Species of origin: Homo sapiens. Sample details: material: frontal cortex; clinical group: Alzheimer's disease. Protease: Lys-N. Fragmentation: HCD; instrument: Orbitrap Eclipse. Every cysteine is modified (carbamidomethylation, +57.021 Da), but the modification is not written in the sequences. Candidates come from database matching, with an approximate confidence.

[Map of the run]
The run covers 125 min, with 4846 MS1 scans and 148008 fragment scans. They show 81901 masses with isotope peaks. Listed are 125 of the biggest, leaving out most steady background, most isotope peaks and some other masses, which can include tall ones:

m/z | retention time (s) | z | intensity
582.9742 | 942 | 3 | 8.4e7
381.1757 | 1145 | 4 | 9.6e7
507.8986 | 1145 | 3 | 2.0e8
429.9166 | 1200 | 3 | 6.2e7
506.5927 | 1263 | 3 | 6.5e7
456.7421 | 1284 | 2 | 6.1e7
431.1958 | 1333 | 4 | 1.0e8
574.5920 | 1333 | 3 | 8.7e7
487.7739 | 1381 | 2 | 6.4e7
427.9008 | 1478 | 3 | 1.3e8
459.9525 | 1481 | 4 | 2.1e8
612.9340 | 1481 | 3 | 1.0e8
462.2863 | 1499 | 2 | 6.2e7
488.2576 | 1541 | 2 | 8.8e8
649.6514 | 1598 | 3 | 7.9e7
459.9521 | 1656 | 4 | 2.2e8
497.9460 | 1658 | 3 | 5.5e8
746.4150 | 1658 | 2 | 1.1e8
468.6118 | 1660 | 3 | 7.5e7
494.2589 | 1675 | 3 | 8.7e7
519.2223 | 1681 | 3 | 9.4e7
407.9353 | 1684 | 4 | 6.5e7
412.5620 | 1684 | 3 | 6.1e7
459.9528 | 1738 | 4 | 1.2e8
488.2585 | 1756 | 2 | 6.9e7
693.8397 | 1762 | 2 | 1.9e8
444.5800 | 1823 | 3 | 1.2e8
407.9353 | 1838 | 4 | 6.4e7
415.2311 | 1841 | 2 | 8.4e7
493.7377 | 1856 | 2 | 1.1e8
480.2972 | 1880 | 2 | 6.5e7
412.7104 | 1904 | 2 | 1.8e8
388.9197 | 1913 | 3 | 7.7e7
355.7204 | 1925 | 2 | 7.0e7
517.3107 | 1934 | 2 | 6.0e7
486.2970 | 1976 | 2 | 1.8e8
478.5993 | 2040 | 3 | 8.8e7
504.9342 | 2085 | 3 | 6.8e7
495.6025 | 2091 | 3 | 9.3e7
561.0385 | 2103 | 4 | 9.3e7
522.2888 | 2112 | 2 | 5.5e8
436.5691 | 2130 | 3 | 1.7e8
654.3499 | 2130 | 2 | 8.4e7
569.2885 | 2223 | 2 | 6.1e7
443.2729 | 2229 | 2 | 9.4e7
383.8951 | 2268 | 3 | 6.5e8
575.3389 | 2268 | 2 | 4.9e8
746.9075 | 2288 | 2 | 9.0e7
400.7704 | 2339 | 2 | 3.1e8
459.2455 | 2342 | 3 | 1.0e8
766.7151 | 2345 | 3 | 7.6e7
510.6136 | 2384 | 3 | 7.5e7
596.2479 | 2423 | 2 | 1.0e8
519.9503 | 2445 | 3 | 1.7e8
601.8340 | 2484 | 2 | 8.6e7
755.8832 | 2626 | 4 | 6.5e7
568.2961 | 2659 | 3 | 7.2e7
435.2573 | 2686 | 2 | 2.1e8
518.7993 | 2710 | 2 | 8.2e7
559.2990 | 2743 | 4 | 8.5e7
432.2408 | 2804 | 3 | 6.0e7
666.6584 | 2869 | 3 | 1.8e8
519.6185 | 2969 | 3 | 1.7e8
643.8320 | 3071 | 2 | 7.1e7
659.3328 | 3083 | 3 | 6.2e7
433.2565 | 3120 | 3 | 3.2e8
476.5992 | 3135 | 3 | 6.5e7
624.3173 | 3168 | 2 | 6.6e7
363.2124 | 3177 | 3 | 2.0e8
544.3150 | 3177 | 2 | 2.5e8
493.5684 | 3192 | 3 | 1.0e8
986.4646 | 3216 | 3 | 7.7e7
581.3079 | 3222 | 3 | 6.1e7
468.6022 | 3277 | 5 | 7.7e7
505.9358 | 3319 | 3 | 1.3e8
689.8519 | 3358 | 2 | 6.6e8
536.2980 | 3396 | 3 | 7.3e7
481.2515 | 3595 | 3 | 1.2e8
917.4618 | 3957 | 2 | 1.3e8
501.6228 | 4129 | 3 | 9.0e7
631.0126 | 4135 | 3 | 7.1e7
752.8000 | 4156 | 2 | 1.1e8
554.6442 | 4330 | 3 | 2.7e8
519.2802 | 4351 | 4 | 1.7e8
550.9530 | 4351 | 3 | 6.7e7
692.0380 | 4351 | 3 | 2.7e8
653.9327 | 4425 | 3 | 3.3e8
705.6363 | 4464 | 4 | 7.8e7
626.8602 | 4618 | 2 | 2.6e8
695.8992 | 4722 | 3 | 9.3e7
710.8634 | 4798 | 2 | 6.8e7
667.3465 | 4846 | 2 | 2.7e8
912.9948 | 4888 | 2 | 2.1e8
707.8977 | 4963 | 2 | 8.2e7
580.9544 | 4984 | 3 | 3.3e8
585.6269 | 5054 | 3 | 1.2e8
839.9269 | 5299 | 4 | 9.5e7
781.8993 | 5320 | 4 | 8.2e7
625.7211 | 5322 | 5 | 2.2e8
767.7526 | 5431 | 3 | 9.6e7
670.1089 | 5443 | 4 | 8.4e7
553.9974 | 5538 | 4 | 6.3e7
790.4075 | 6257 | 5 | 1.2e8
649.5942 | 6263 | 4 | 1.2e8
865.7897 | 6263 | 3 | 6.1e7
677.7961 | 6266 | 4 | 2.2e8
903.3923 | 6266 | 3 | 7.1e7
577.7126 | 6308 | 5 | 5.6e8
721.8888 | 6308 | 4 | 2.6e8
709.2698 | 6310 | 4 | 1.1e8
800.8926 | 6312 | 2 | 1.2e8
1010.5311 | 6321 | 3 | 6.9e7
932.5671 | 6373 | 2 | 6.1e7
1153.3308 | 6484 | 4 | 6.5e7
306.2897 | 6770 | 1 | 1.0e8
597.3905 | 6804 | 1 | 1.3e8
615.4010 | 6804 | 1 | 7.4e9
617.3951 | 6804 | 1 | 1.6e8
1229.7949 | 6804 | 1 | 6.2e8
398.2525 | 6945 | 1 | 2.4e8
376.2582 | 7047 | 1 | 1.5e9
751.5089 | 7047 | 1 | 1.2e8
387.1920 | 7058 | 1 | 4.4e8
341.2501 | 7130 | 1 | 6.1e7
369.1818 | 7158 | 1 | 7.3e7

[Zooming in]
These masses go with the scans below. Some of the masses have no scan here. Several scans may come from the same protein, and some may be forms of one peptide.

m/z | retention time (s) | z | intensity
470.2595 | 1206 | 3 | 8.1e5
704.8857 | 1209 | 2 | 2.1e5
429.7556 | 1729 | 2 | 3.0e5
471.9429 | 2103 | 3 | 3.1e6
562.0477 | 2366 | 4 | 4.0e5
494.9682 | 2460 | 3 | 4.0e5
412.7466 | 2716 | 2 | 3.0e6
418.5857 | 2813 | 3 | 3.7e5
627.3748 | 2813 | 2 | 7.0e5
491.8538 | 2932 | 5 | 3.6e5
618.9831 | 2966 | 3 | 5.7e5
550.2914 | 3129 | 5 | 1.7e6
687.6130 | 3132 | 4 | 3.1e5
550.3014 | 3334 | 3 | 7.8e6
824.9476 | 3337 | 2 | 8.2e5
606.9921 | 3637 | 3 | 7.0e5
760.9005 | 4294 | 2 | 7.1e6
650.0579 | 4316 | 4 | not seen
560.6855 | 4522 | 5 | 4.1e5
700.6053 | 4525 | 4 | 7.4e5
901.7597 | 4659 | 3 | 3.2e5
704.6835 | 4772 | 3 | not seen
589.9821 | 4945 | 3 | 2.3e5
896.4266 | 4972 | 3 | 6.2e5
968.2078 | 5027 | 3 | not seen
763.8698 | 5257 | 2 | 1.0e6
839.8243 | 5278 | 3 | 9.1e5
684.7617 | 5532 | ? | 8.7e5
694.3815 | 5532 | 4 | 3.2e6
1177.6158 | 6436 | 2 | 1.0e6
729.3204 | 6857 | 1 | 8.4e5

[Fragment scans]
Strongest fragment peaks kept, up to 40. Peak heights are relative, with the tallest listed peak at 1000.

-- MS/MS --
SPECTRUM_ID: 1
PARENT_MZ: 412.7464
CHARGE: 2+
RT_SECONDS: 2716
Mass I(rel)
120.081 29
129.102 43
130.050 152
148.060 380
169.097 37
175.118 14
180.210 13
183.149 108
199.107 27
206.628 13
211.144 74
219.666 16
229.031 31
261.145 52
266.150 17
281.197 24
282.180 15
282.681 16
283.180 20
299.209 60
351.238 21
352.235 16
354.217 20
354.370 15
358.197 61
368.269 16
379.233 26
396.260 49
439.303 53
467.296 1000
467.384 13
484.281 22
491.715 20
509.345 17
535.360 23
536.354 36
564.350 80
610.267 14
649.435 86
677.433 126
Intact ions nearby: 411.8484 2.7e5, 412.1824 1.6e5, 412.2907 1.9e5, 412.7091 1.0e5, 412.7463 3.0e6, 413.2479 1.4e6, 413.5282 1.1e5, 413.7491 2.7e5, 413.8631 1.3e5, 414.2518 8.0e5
Annotated peaks: 148.060: y(1) +E | 261.145: y(2) +I | 358.197: y(3) +P | 299.209: b(3) +KGL | 396.260: b(4) +P | 467.296: b(5) +A | 564.350: b(6) +P | 282.681: b(6)^2 | 677.433: b(7) +I | 130.050: y(1)-18 | 169.097: b(2)-17 | 281.197: b(3)-18 | 282.180: b(3)-17 | 379.233: b(4)-17 | 439.303: a(5) | 536.354: a(6) | 649.435: a(7) | 183.149: internal LP-28 | 211.144: internal LP | 266.150: internal PAP
Best candidate: KGLPAPIE, firm, 99%
From: Immunoglobulin heavy constant gamma 2 (IGHG2, P01859)

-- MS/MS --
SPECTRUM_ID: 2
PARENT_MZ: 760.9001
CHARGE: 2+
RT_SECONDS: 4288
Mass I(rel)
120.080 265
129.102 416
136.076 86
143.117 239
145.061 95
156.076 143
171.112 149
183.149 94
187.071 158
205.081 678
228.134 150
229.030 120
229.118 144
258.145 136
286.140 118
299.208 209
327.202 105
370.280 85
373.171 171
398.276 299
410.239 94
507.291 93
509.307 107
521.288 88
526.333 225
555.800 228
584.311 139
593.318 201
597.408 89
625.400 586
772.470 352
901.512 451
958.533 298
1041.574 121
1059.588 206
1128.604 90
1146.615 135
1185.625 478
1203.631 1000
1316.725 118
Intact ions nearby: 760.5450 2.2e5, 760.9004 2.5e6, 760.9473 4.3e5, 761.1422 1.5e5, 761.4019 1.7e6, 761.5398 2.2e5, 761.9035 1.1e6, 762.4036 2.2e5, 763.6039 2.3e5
Annotated peaks: 205.081: y(2) +DA | 299.208: b(3) +KAV | 398.276: b(4) +V | 526.333: b(5) +Q | 625.400: b(6) +V | 772.470: b(7) +F | 901.512: b(8) +E | 958.533: b(9) +G | 1059.588: b(10) +T | 1146.615: b(11) +S | 1203.631: b(12) +G | 1316.725: b(13) +I | 187.071: y(2)-18 | 509.307: b(5)-17 | 1041.574: b(10)-18 | 521.288: b(10)-18^2 | 1128.604: b(11)-18 | 1185.625: b(12)-18 | 593.318: b(12)-18^2 | 370.280: a(4) | 597.408: a(6) | 143.117: internal AV-28 | 145.061: internal SG | 171.112: internal AV | 228.134: internal VQ | 229.118: internal ID | 258.145: internal SGI | 286.140: internal GID | 327.202: internal VVQ | 373.171: internal SGID | 120.080: immonium F
Best candidate: KAVVQVFEGTSGIDA, firm, 99%
From: V-type proton ATPase subunit B, brain isoform (ATP6V1B2, P21281)

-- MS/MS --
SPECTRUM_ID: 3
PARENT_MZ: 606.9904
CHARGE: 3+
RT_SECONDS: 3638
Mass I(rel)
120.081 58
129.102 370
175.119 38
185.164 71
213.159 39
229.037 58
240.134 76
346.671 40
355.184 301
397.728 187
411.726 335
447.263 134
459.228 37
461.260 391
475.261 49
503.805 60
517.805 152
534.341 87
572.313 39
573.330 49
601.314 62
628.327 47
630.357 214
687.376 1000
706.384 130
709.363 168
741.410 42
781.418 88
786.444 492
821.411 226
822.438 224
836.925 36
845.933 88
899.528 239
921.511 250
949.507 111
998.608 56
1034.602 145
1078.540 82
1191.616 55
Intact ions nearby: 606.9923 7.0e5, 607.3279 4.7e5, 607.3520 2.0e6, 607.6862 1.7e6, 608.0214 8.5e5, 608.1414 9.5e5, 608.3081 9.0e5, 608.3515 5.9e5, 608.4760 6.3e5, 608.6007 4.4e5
Annotated peaks: 175.119: y(1) +R | 534.341: y(4) +FLV | 706.384: y(6) +GD | 821.411: y(7) +D | 949.507: y(8) +K | 475.261: y(8)^2 | 1078.540: y(9) +E | 1191.616: y(10) +L | 781.418: y(14)^2 | 845.933: y(15)^2 +E | 628.327: b(6) | 741.410: b(7) +L | 836.925: y(15)-18^2 | 240.134: b(2)-18 | 601.314: precursor-17^3 | 120.081: immonium F
Best candidate: KEAEGLLEKDGDFLVR, firm, 99%
From: SHC-transforming protein 3 (SHC3, Q92529)
Apparently also in the isolation window: KSQIHDIVLVGGSTRIP, charge 3, m/z 607.35; its peaks: 573.330: y(5) | 630.357: y(6) | 687.376: y(7) | 709.363: b(6) | 786.444: y(8) | 822.438: b(7) | 899.528: y(9) | 921.511: b(8) | 1034.602: b(9)

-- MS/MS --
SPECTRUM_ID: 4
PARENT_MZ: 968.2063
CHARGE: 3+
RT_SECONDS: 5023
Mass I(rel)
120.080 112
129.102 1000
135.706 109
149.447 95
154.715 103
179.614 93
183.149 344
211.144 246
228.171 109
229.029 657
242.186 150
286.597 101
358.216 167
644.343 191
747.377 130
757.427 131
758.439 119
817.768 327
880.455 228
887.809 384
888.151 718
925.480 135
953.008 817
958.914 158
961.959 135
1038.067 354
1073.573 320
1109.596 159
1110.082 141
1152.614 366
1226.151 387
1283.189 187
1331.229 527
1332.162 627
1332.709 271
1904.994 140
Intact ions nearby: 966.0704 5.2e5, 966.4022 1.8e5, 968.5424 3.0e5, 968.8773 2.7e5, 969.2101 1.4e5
Annotated peaks: 1904.994: y(17) | 953.008: y(17)^2 | 1038.067: y(19)^2 +GL | 1073.573: y(20)^2 +A | 1152.614: y(22)^2 +SA | 1226.151: y(23)^2 +F | 1331.229: y(25)^2 +PI | 887.809: y(25)^3 | 242.186: b(2) +KI | 129.102: y(1)-18 | 228.171: y(2)-18 | 120.080: immonium F | 888.151: y(25)^3 13C
Best candidate: KIPIFSAAGLPHNEIAAQICRQAGLVK, tentative, 60%
From: V-type proton ATPase subunit B, brain isoform (ATP6V1B2, P21281) (or a close relative), if the peptide is right

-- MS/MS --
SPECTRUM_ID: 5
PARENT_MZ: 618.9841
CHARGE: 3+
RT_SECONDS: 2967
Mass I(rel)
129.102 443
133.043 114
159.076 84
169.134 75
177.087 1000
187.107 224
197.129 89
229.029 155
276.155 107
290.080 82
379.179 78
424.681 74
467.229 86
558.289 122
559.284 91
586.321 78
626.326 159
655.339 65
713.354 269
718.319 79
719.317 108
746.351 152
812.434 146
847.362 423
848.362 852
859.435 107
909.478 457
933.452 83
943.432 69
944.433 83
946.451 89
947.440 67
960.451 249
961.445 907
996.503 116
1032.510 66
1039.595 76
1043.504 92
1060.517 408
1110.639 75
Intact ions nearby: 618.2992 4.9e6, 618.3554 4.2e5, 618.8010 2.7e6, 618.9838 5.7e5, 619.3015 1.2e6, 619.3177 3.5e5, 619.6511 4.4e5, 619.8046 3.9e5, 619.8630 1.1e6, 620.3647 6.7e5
Annotated peaks: 626.326: y(6) | 713.354: y(7) +S | 812.434: y(8) +V | 909.478: y(9) +P | 996.503: y(10) +S | 586.321: b(6) | 746.351: b(7) +C | 859.435: b(8) +I | 946.451: b(9) +S | 1043.504: b(10) +P | 655.339: b(13)-17^2 | 133.043: immonium C(cam)
Best candidate: KAASVECISPVSPRAPDA, good, 90%
From: SHC-transforming protein 3 (SHC3, Q92529)
Apparently also in the isolation window: KNSLDCEIVSA, charge 2, m/z 618.30; its peaks: 177.087: y(2) | 276.155: y(3) | 558.289: b(5) | 718.319: b(6) | 847.362: b(7) | 960.451: b(8)

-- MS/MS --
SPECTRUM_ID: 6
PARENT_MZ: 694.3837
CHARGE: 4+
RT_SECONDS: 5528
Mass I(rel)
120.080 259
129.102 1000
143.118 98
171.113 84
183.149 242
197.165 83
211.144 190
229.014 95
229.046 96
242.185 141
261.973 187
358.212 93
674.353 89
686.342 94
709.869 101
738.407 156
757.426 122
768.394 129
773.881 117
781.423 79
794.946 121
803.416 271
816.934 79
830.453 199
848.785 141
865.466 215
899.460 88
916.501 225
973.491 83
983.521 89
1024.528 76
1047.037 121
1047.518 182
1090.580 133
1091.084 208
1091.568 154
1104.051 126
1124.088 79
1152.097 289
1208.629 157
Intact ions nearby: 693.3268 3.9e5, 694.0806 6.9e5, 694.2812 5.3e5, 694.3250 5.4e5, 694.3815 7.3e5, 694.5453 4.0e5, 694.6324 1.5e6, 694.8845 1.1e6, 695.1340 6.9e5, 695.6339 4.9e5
Annotated peaks: 803.416: y(7) | 916.501: y(8) +I | 242.185: b(2) +KI | 738.407: b(14)^2 | 794.946: b(15)^2 +I | 830.453: b(16)^2 +A | 1208.629: b(22)^2 | 848.785: b(24)^3 +AG | 899.460: y(8)-17 | 358.212: internal PIF | 120.080: immonium F
Best candidate: KIPIFSAAGLPHNEIAAQICRQAGLV, good, 90%
From: V-type proton ATPase subunit B, brain isoform (ATP6V1B2, P21281) (or a close relative)

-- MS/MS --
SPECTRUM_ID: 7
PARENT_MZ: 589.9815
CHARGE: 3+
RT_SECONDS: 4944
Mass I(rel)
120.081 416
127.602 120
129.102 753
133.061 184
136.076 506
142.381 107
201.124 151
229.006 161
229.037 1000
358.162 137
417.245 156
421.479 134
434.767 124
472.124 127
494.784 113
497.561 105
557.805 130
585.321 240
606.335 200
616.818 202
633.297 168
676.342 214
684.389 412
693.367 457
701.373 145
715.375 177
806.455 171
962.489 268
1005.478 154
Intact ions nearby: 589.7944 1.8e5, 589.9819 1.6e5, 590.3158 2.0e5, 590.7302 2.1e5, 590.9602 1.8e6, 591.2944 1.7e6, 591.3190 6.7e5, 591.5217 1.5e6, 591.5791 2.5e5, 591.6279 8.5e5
Annotated peaks: 133.061: y(1) +N | 606.335: y(5) | 693.367: y(6) +S | 806.455: y(7) +L | 585.321: b(5) | 684.389: b(6) +V | 962.489: b(8) +YD | 676.342: y(6)-17 | 201.124: internal LS | 358.162: internal VEE | 120.081: immonium F | 136.076: immonium Y
Best candidate: KVEEVVYDLSIRGFN, good, 90%
From: Translin (TSN, Q15631)

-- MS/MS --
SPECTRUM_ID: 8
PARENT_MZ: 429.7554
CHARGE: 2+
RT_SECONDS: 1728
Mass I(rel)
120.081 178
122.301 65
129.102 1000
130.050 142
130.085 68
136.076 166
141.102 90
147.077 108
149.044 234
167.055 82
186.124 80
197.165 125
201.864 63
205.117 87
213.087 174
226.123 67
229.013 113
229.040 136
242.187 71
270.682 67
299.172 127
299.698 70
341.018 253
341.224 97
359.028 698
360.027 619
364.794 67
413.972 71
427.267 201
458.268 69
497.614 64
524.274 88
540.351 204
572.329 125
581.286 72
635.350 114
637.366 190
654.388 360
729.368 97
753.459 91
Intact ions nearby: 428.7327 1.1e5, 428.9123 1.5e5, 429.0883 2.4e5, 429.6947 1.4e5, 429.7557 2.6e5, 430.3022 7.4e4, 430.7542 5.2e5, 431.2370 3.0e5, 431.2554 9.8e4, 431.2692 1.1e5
Annotated peaks: 205.117: y(2) +VS | 427.267: b(4) | 540.351: b(5) +I | 270.682: b(5)^2 | 654.388: b(6) +N | 753.459: b(7) +V | 637.366: b(6)-17
Best candidate: LGKQINVS, tentative, 40% or KVQAINVS, speculative, 25%
More than one sequence is compatible with the scan.

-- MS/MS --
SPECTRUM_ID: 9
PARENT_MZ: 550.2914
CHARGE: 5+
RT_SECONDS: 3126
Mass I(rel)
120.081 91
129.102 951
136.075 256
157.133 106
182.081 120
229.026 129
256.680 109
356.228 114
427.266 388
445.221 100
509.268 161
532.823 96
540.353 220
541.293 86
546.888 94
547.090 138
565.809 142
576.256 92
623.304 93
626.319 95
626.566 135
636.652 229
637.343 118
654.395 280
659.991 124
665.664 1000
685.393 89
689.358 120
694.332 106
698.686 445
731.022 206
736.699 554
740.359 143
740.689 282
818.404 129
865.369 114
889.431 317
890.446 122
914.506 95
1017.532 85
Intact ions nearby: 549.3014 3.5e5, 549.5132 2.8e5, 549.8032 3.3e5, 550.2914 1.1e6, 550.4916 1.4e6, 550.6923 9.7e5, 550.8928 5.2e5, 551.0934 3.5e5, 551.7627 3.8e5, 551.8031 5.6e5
Annotated peaks: 689.358: y(5) | 818.404: y(6) +E | 889.431: y(7) +A | 445.221: y(7)^2 | 1017.532: y(8) +K | 509.268: y(8)^2 | 565.809: y(9)^2 +I | 636.652: y(15)^3 | 665.664: y(16)^3 +S | 698.686: y(17)^3 +V | 736.699: y(18)^3 +N | 356.228: b(3) +KVQ | 427.266: b(4) +A | 540.353: b(5) +I | 654.395: b(6) +N | 129.102: y(1)-18 | 546.888: precursor-17^5 | 120.081: immonium F | 547.090: precursor-17^5 13C
Best candidate: KVQAINVSSRFEEEIKAEQEERK, firm, 99%
From: EF-hand domain-containing protein D2 (EFHD2, Q96C19)

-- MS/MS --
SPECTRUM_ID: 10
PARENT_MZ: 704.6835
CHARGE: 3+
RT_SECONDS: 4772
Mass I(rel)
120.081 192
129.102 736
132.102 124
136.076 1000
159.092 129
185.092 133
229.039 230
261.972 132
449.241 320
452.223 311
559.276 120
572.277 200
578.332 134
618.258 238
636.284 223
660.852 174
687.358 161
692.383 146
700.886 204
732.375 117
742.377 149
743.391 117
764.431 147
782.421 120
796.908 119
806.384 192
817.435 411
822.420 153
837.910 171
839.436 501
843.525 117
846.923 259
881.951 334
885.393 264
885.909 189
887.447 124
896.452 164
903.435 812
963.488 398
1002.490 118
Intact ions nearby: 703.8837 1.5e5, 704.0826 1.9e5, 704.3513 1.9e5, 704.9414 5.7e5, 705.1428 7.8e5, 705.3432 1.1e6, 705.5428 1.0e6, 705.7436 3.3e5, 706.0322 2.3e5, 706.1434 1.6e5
Annotated peaks: -
Best candidate: unidentified

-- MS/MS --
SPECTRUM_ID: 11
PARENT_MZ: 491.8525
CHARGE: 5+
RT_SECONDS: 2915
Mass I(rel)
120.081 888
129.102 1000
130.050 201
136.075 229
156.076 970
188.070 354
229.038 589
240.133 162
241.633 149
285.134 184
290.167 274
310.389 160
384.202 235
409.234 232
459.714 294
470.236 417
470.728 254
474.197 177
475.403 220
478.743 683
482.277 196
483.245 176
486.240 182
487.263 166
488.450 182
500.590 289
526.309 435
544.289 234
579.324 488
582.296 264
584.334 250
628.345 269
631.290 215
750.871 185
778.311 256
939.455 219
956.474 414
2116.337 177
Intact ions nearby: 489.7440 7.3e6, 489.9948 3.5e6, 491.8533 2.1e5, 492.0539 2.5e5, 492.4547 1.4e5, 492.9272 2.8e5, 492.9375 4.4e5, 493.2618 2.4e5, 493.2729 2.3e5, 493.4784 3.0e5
Annotated peaks: 156.076: y(1) +H | 482.277: y(4) +NLV | 579.324: y(5) +P | 290.167: y(5)^2 | 487.263: y(8)^2 +EKH | 544.289: y(9)^2 +N | 500.590: y(13)^3 | 526.309: b(4) | 956.474: b(8) | 478.743: b(8)^2 | 939.455: b(8)-17 | 470.236: b(8)-17^2 | 488.450: precursor-17^5 | 285.134: internal FH | 384.202: internal FHV | 120.081: immonium F
Best candidate: KLFHVSEDPSDLNEKHPNLVH, good, 90%
From: Glycogen debranching enzyme (AGL, P35573)

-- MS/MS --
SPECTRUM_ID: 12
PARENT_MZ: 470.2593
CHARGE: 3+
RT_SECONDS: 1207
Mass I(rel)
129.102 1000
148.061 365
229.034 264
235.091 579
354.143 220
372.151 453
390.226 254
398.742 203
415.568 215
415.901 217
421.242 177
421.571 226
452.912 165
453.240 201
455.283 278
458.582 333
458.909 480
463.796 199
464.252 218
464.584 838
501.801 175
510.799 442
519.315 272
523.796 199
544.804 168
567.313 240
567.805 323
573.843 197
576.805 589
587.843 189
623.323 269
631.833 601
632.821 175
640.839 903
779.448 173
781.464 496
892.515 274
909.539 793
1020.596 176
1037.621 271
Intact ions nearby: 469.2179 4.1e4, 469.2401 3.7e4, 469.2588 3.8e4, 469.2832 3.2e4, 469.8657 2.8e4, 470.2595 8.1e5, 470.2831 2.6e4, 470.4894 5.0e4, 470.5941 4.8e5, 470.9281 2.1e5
Annotated peaks: 148.061: y(1) +E | 235.091: y(2) +S | 372.151: y(3) +H | 576.805: y(10)^2 | 640.839: y(11)^2 +Q | 398.742: b(7)^2 | 455.283: b(8)^2 +L | 1037.621: b(9) +Q | 519.315: b(9)^2 | 587.843: b(10)^2 +H | 354.143: y(3)-18 | 567.805: y(10)-18^2 | 631.833: y(11)-18^2 | 779.448: b(7)-17 | 390.226: b(7)-17^2 | 1020.596: b(9)-17 | 510.799: b(9)-17^2 | 464.252: precursor-18^3 | 464.584: precursor-17^3
Best candidate: KQLRAAQLQHSE, firm, 99%
From: Coiled-coil domain-containing protein 6 (CCDC6, Q16204)

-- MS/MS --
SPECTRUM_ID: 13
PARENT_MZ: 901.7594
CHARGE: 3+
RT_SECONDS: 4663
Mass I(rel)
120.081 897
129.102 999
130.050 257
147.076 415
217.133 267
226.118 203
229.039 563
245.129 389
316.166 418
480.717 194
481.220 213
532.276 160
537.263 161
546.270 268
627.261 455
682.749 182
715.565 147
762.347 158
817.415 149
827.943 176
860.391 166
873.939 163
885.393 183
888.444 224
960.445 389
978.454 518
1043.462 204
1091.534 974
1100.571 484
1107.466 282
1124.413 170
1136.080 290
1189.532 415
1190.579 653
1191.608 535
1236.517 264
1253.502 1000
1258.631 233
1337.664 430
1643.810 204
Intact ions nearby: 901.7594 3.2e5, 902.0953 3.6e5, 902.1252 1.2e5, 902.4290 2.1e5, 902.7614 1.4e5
Annotated peaks: 147.076: y(1) +Q | 1253.502: y(10) | 627.261: y(10)^2 | 978.454: b(9) | 1091.534: b(10) +I | 546.270: b(10)^2 | 1337.664: b(12) +VF | 130.050: y(1)-17 | 860.391: b(8)-17 | 960.445: b(9)-18 | 480.717: b(9)-18^2 | 481.220: b(9)-17^2 | 537.263: b(10)-18^2 | 226.118: internal PQ | 120.081: immonium F
Best candidate: KAQGFTEDTIVFLPQTDKCM(ox)TEQ, tentative, 60%
From: Prostaglandin-H2 D-isomerase (PTGDS, P41222), if the peptide is right

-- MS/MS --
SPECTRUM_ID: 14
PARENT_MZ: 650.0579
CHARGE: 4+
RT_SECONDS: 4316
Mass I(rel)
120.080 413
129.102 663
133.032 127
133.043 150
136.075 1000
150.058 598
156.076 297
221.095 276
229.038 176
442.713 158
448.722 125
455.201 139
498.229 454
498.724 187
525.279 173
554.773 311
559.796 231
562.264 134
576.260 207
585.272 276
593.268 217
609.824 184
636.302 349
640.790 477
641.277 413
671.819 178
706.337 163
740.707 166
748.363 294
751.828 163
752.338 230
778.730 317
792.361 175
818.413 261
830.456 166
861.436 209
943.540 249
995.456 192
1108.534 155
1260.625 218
Annotated peaks: 150.058: y(1) +M | 221.095: y(2) +A | 748.363: y(7) | 995.456: b(9) | 498.229: b(9)^2 | 1108.534: b(10) +L | 554.773: b(10)^2 | 636.302: b(11)^2 +Y | 671.819: b(12)^2 +A | 133.043: immonium C(cam) | 136.075: immonium Y
Best candidate: KDHADVSNQLYACYAIGKDVQAM, good, 90%
From: V-type proton ATPase subunit B, brain isoform (ATP6V1B2, P21281)

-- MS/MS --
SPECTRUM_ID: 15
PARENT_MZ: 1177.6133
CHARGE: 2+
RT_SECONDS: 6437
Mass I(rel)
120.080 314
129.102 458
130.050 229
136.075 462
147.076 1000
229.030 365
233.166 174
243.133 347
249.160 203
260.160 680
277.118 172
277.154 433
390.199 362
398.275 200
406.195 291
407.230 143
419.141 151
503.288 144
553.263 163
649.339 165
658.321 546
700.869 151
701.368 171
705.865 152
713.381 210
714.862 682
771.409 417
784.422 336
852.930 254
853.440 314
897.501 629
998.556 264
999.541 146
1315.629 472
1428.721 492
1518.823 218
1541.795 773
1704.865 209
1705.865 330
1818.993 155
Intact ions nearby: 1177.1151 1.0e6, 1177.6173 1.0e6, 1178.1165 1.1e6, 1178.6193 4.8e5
Annotated peaks: 147.076: y(1) +Q | 260.160: y(2) +L | 407.230: y(3) +F | 398.275: b(4) | 713.381: b(7) +GEE | 784.422: b(8) +A | 897.501: b(9) +L | 998.556: b(10) +T | 1315.629: b(13) +SDD | 658.321: b(13)^2 | 1428.721: b(14) +L | 714.862: b(14)^2 | 1541.795: b(15) +L | 771.409: b(15)^2 | 1704.865: b(16) +Y | 852.930: b(16)^2 | 130.050: y(1)-17 | 243.133: y(2)-17 | 390.199: y(3)-17 | 705.865: b(14)-18^2 | 249.160: internal LY-28 | 277.118: internal EF | 277.154: internal LY | 406.195: internal YLE | 419.141: internal TSDD | 503.288: internal LEFL | 553.263: internal YLEF | 120.080: immonium F | 136.075: immonium Y | 1705.865: b(16) 13C
Best candidate: KAVVGEEALTSDDLLYLEFLQ with an M+1 precursor, firm, 99%
From: V-type proton ATPase subunit B, brain isoform (ATP6V1B2, P21281)

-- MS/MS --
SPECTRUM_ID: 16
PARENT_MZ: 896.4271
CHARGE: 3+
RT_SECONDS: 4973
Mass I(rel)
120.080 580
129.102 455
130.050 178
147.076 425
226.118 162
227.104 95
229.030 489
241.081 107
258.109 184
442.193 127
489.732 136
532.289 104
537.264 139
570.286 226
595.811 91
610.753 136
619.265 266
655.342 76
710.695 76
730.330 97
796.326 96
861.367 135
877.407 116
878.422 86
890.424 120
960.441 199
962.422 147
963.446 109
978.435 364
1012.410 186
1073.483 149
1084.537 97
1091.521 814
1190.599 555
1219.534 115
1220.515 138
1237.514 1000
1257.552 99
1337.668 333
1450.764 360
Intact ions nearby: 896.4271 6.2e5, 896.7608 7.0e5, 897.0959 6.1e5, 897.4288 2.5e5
Annotated peaks: 147.076: y(1) +Q | 796.326: y(6) | 1012.410: y(8) +TD | 1237.514: y(10) +PQ | 619.265: y(10)^2 | 963.446: y(16)^2 | 532.289: b(5) | 877.407: b(8) +TED | 978.435: b(9) +T | 489.732: b(9)^2 | 1091.521: b(10) +I | 1190.599: b(11) +V | 595.811: b(11)^2 | 1337.668: b(12) +F | 1450.764: b(13) +L | 130.050: y(1)-17 | 258.109: y(2)-18 | 1220.515: y(10)-17 | 610.753: y(10)-17^2 | 960.441: b(9)-18 | 537.264: b(10)-18^2 | 890.424: precursor-18^3 | 226.118: internal PQ | 442.193: internal PQTD | 570.286: internal PQTDK | 120.080: immonium F
Best candidate: KAQGFTEDTIVFLPQTDKCMTEQ, firm, 99%
From: Prostaglandin-H2 D-isomerase (PTGDS, P41222)

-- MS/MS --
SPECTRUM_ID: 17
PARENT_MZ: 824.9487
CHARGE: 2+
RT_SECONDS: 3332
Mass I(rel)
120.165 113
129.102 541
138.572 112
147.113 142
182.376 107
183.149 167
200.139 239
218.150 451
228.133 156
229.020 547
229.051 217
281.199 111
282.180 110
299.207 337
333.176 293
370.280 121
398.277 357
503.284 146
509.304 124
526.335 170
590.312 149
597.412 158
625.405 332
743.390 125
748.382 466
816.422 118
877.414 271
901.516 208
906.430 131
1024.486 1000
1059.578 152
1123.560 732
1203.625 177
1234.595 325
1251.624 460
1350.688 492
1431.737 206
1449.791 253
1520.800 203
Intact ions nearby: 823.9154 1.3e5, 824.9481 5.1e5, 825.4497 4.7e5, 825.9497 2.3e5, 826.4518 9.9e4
Compared with scan 2, the neutral mass is about 128.10 Da heavier. The peaks in common include scan 2's b(3), b(4), b(5), b(6), b(8), b(10) and b(12). Moved by the same mass: that scan's y(2) to 333.176 (y(3) here).
Annotated peaks: 147.113: y(1) +K | 218.150: y(2) +A | 333.176: y(3) +D | 503.284: y(5) +GI | 590.312: y(6) +S | 748.382: y(8) +GT | 877.414: y(9) +E | 1024.486: y(10) +F | 1123.560: y(11) +V | 1251.624: y(12) +Q | 1350.688: y(13) +V | 1520.800: y(15) +AV | 200.139: b(2) +KA | 299.207: b(3) +V | 398.277: b(4) +V | 526.335: b(5) +Q | 625.405: b(6) +V | 901.516: b(8) +FE | 1059.578: b(10) +GT | 1203.625: b(12) +SG | 1431.737: b(14) +ID | 129.102: y(1)-18 | 1234.595: y(12)-17 | 281.199: b(3)-18 | 282.180: b(3)-17 | 509.304: b(5)-17 | 743.390: b(15)-17^2 | 370.280: a(4) | 816.422: precursor-17^2 | 228.133: internal VQ
Best candidate: KAVVQVFEGTSGIDAK, firm, 99%
From: V-type proton ATPase subunit B, brain isoform (ATP6V1B2, P21281)

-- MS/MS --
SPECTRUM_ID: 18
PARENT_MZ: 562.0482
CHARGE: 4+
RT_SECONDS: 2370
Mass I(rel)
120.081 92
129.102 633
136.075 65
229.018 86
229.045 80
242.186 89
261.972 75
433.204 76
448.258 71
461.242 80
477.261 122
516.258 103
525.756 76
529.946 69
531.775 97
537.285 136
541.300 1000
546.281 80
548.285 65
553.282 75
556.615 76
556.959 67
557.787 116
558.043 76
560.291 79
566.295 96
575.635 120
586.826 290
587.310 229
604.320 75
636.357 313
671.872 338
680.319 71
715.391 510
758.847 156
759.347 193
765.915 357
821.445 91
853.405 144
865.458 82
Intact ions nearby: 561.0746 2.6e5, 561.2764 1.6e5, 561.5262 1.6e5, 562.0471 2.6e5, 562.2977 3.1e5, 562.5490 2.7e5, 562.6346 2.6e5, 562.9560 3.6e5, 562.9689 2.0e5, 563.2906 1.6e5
Annotated peaks: 433.204: y(3) +ERE | 537.285: y(8)^2 | 586.826: y(9)^2 +V | 636.357: y(10)^2 +V | 671.872: y(11)^2 +A | 448.258: y(11)^3 | 715.391: y(12)^2 +S | 477.261: y(12)^3 | 765.915: y(13)^2 +T | 865.458: y(15)^2 +AQ | 516.258: b(4) | 821.445: y(14)-17^2 | 557.787: precursor-17^4 | 558.043: precursor-17^4 13C
Best candidate: KNCIAQTSAVVKNLREERE, good, 90%
From: Protein MIX23 (MIX23, Q4VC31)

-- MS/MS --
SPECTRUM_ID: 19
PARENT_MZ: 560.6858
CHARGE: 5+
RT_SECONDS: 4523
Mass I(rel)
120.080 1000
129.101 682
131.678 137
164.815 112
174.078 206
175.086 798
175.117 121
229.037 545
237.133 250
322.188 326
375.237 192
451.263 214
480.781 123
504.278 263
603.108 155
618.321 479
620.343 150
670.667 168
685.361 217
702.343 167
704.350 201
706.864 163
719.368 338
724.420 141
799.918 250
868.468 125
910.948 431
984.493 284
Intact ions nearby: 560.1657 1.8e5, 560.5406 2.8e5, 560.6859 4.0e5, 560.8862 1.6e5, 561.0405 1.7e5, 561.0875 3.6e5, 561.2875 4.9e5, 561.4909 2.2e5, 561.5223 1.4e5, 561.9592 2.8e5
Annotated peaks: 175.117: y(1) +R | 375.237: y(3) +LS | 504.278: y(4) +E | 618.321: y(5) +N | 719.368: y(6) +T | 910.948: b(15)^2 | 984.493: b(16)^2 +F | 702.343: y(6)-17 | 120.080: immonium F
Best candidate: KEKETLAVNYEKEEEFLTNELSR, good, 90%
From: Coiled-coil domain-containing protein 6 (CCDC6, Q16204)

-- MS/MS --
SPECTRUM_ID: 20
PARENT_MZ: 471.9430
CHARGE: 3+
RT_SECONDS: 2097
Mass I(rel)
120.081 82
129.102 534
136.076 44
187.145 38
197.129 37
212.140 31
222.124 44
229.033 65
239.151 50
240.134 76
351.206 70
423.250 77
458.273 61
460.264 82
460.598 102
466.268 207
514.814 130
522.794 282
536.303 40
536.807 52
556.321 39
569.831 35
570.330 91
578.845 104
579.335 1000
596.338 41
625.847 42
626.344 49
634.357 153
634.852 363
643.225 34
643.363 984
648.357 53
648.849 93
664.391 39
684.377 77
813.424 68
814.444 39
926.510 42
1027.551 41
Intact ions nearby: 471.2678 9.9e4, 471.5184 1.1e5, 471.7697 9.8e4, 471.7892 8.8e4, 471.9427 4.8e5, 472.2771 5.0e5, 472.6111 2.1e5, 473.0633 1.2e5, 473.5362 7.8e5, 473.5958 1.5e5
Annotated peaks: 460.264: y(3) +RRE | 351.206: y(5)^2 +QL | 522.794: y(8)^2 +TLE | 579.335: y(9)^2 +L | 643.363: y(10)^2 +Q | 222.124: y(3)-17^2 | 556.321: y(4)-17 | 684.377: y(5)-17 | 813.424: y(6)-17 | 926.510: y(7)-17 | 1027.551: y(8)-17 | 570.330: y(9)-18^2 | 634.357: y(10)-18^2 | 634.852: y(10)-17^2 | 239.151: b(2)-18 | 240.134: b(2)-17 | 120.081: b(2)-18^2 | 466.268: precursor-17^3
Best candidate: KQLTLEQLRRE, firm, 99%
From: Coiled-coil domain-containing protein 6 (CCDC6, Q16204)

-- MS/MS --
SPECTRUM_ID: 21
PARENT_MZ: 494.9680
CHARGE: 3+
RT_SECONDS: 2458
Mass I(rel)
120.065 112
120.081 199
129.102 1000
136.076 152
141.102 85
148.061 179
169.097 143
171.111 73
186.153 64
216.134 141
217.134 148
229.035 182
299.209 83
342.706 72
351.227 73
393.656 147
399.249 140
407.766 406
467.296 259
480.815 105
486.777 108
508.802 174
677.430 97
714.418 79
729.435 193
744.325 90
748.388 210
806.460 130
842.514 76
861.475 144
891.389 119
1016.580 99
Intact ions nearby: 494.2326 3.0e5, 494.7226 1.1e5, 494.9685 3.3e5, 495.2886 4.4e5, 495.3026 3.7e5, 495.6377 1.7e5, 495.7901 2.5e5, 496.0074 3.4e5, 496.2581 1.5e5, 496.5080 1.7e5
Compared with scan 1, this peptide measures about 658.40 Da heavier. Recurring here: that scan's b(3), b(5) and b(7). Moved by the same mass: that scan's y(1) to 806.460 (y(7) here), y(3) to 1016.580 (y(9) here).
Annotated peaks: 120.065: y(1) +T | 806.460: y(7) | 1016.580: y(9) +PI | 508.802: y(9)^2 | 299.209: b(3) +KGL | 467.296: b(5) +PA | 677.430: b(7) +PI | 169.097: b(2)-17 | 141.102: b(3)-18^2
Best candidate: KGLPAPIEKTISKT, good, 90%
From: Immunoglobulin heavy constant gamma 2 (IGHG2, P01859)

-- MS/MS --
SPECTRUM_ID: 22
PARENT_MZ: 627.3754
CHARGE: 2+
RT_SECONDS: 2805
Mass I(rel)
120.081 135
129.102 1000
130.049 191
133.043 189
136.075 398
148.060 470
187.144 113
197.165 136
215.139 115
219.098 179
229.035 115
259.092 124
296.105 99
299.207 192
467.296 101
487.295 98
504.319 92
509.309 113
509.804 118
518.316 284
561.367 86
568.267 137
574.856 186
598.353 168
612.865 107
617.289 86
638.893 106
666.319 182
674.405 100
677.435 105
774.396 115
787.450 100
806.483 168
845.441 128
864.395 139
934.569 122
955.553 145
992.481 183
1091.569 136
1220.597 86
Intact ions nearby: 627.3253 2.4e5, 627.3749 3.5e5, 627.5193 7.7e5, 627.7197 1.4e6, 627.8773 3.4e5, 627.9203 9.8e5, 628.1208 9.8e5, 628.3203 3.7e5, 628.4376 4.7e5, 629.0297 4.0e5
Against scan 21, this peptide measures about 229.15 Da lighter. Shared peaks include that scan's b(3), b(5) and b(7). Moved by the same mass: that scan's y(9) to 787.450 (y(7) here).
Annotated peaks: 787.450: y(7) | 955.553: y(9) +PA | 299.207: b(3) +KGL | 467.296: b(5) +PA | 677.435: b(7) +PI | 806.483: b(8) +E | 934.569: b(9) +K | 518.316: b(10)^2 +T | 574.856: b(11)^2 +I | 509.309: b(10)-18^2 | 509.804: b(10)-17^2
Best candidate: KGLPAPIEKTIS, firm, 99%
From: Immunoglobulin heavy constant gamma 2 (IGHG2, P01859)

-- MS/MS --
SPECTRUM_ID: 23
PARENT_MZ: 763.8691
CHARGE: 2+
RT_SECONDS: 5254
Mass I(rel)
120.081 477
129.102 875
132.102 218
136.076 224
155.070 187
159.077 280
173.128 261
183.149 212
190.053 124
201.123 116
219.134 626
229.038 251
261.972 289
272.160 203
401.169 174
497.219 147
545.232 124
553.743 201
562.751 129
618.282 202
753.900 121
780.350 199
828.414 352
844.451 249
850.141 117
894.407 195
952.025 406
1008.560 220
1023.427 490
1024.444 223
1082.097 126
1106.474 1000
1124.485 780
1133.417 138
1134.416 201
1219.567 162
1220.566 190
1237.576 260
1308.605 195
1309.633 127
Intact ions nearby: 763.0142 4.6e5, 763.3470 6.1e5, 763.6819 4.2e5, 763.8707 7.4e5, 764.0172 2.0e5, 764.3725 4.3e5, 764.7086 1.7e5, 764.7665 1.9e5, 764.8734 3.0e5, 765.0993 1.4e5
Annotated peaks: 132.102: y(1) +L | 219.134: y(2) +S | 401.169: b(4) | 780.350: b(7) +LHE | 894.407: b(8) +N | 1023.427: b(9) +E | 1124.485: b(10) +T | 562.751: b(10)^2 | 1237.576: b(11) +L | 1308.605: b(12) +A | 201.123: y(2)-18 | 272.160: y(3)-18 | 1106.474: b(10)-18 | 553.743: b(10)-18^2 | 1219.567: b(11)-18 | 1220.566: b(11)-17 | 159.077: internal AS
Best candidate: (ac)-ATEGLHENETLASL, firm, 99%
From: Guanine nucleotide-binding protein subunit beta-5 (GNB5, O14775)

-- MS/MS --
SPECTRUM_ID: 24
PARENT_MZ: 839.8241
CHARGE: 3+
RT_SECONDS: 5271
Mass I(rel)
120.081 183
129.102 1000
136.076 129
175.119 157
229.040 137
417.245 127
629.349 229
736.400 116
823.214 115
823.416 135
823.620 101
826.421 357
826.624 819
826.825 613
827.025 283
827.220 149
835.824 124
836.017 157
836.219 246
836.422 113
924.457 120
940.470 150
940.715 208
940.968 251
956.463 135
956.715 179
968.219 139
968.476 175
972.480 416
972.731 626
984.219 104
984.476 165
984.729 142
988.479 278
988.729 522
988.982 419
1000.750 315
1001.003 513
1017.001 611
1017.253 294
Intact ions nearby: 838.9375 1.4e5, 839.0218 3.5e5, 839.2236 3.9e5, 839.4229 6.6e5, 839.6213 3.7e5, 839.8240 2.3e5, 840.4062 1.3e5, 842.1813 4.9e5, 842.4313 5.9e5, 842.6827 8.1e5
Annotated peaks: -
Best candidate: no reliable match

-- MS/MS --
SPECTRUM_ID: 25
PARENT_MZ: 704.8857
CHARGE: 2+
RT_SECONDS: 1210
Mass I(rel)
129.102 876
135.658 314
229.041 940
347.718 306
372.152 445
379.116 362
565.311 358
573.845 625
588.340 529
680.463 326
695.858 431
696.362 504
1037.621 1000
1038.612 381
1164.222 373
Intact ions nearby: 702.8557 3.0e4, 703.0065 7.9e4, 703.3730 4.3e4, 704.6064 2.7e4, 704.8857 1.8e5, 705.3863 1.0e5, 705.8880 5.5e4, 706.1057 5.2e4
Annotated peaks: 372.152: y(3) +HSE | 1037.621: b(9) | 696.362: precursor-17^2
Best candidate: KQLRAAQLQHSE, tentative, 60%
From: Coiled-coil domain-containing protein 6 (CCDC6, Q16204), if the peptide is right

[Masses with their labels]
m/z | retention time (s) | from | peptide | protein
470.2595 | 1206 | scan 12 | KQLRAAQLQHSE | CCDC6
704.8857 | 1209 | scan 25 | KQLRAAQLQHSE (uncertain) | CCDC6, if the peptide is right
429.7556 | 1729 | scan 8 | LGKQINVS (only a guess) | -
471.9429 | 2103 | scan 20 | KQLTLEQLRRE | CCDC6
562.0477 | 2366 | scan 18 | KNCIAQTSAVVKNLREERE | MIX23
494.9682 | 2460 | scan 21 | KGLPAPIEKTISKT | IGHG2
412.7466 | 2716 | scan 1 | KGLPAPIE | IGHG2
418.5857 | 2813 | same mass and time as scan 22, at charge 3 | KGLPAPIEKTIS | IGHG2
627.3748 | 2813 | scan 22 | KGLPAPIEKTIS | IGHG2
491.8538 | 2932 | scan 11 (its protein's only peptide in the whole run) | KLFHVSEDPSDLNEKHPNLVH | AGL (rests on one peptide)
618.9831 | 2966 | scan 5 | KAASVECISPVSPRAPDA | SHC3
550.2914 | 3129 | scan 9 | KVQAINVSSRFEEEIKAEQEERK | EFHD2
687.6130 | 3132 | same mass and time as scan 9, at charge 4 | KVQAINVSSRFEEEIKAEQEERK | EFHD2
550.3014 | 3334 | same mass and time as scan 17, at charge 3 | KAVVQVFEGTSGIDAK | ATP6V1B2
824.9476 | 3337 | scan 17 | KAVVQVFEGTSGIDAK | ATP6V1B2
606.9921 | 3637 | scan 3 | KEAEGLLEKDGDFLVR | SHC3
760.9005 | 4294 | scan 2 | KAVVQVFEGTSGIDA | ATP6V1B2
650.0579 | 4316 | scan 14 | KDHADVSNQLYACYAIGKDVQAM | ATP6V1B2
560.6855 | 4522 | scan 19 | KEKETLAVNYEKEEEFLTNELSR | CCDC6
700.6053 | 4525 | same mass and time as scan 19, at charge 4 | KEKETLAVNYEKEEEFLTNELSR | CCDC6
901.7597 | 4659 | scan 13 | KAQGFTEDTIVFLPQTDKCM(ox)TEQ (uncertain) | PTGDS, if the peptide is right
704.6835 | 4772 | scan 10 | unlabelled | -
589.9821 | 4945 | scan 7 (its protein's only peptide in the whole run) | KVEEVVYDLSIRGFN | TSN (rests on one peptide)
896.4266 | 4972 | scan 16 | KAQGFTEDTIVFLPQTDKCMTEQ | PTGDS
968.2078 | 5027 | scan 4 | KIPIFSAAGLPHNEIAAQICRQAGLVK (uncertain) | ATP6V1B2 (or a close relative), if the peptide is right
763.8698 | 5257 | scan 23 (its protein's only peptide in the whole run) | (ac)-ATEGLHENETLASL | GNB5 (rests on one peptide)
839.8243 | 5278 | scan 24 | unlabelled | -
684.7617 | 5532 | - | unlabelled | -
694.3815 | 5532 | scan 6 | KIPIFSAAGLPHNEIAAQICRQAGLV | ATP6V1B2 (or a close relative)
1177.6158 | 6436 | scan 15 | KAVVGEEALTSDDLLYLEFLQ with an M+1 precursor | ATP6V1B2
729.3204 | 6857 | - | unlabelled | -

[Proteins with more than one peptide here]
- Scans 1, 21 and 22: 3 peptides of Immunoglobulin heavy constant gamma 2 (IGHG2, P01859). These scans cover residues 205-218 of its 395 residues.
- Scans 2, 6, 14, 15 and 17: 5 peptides of V-type proton ATPase subunit B, brain isoform (ATP6V1B2, P21281). These scans cover residues 93-108, 188-213 and 413-456 of its 511 residues. 1 of the peptides could also come from a close relative. Scan 4 may belong here too.
- Scans 3 and 5: 2 peptides of SHC-transforming protein 3 (SHC3, Q92529). These scans cover residues 471-488 and 507-522 of its 594 residues.
- Scans 12, 19 and 20: 3 peptides of Coiled-coil domain-containing protein 6 (CCDC6, Q16204). These scans cover residues 125-147, 188-198 and 274-285 of its 474 residues. Scan 25 may belong here too.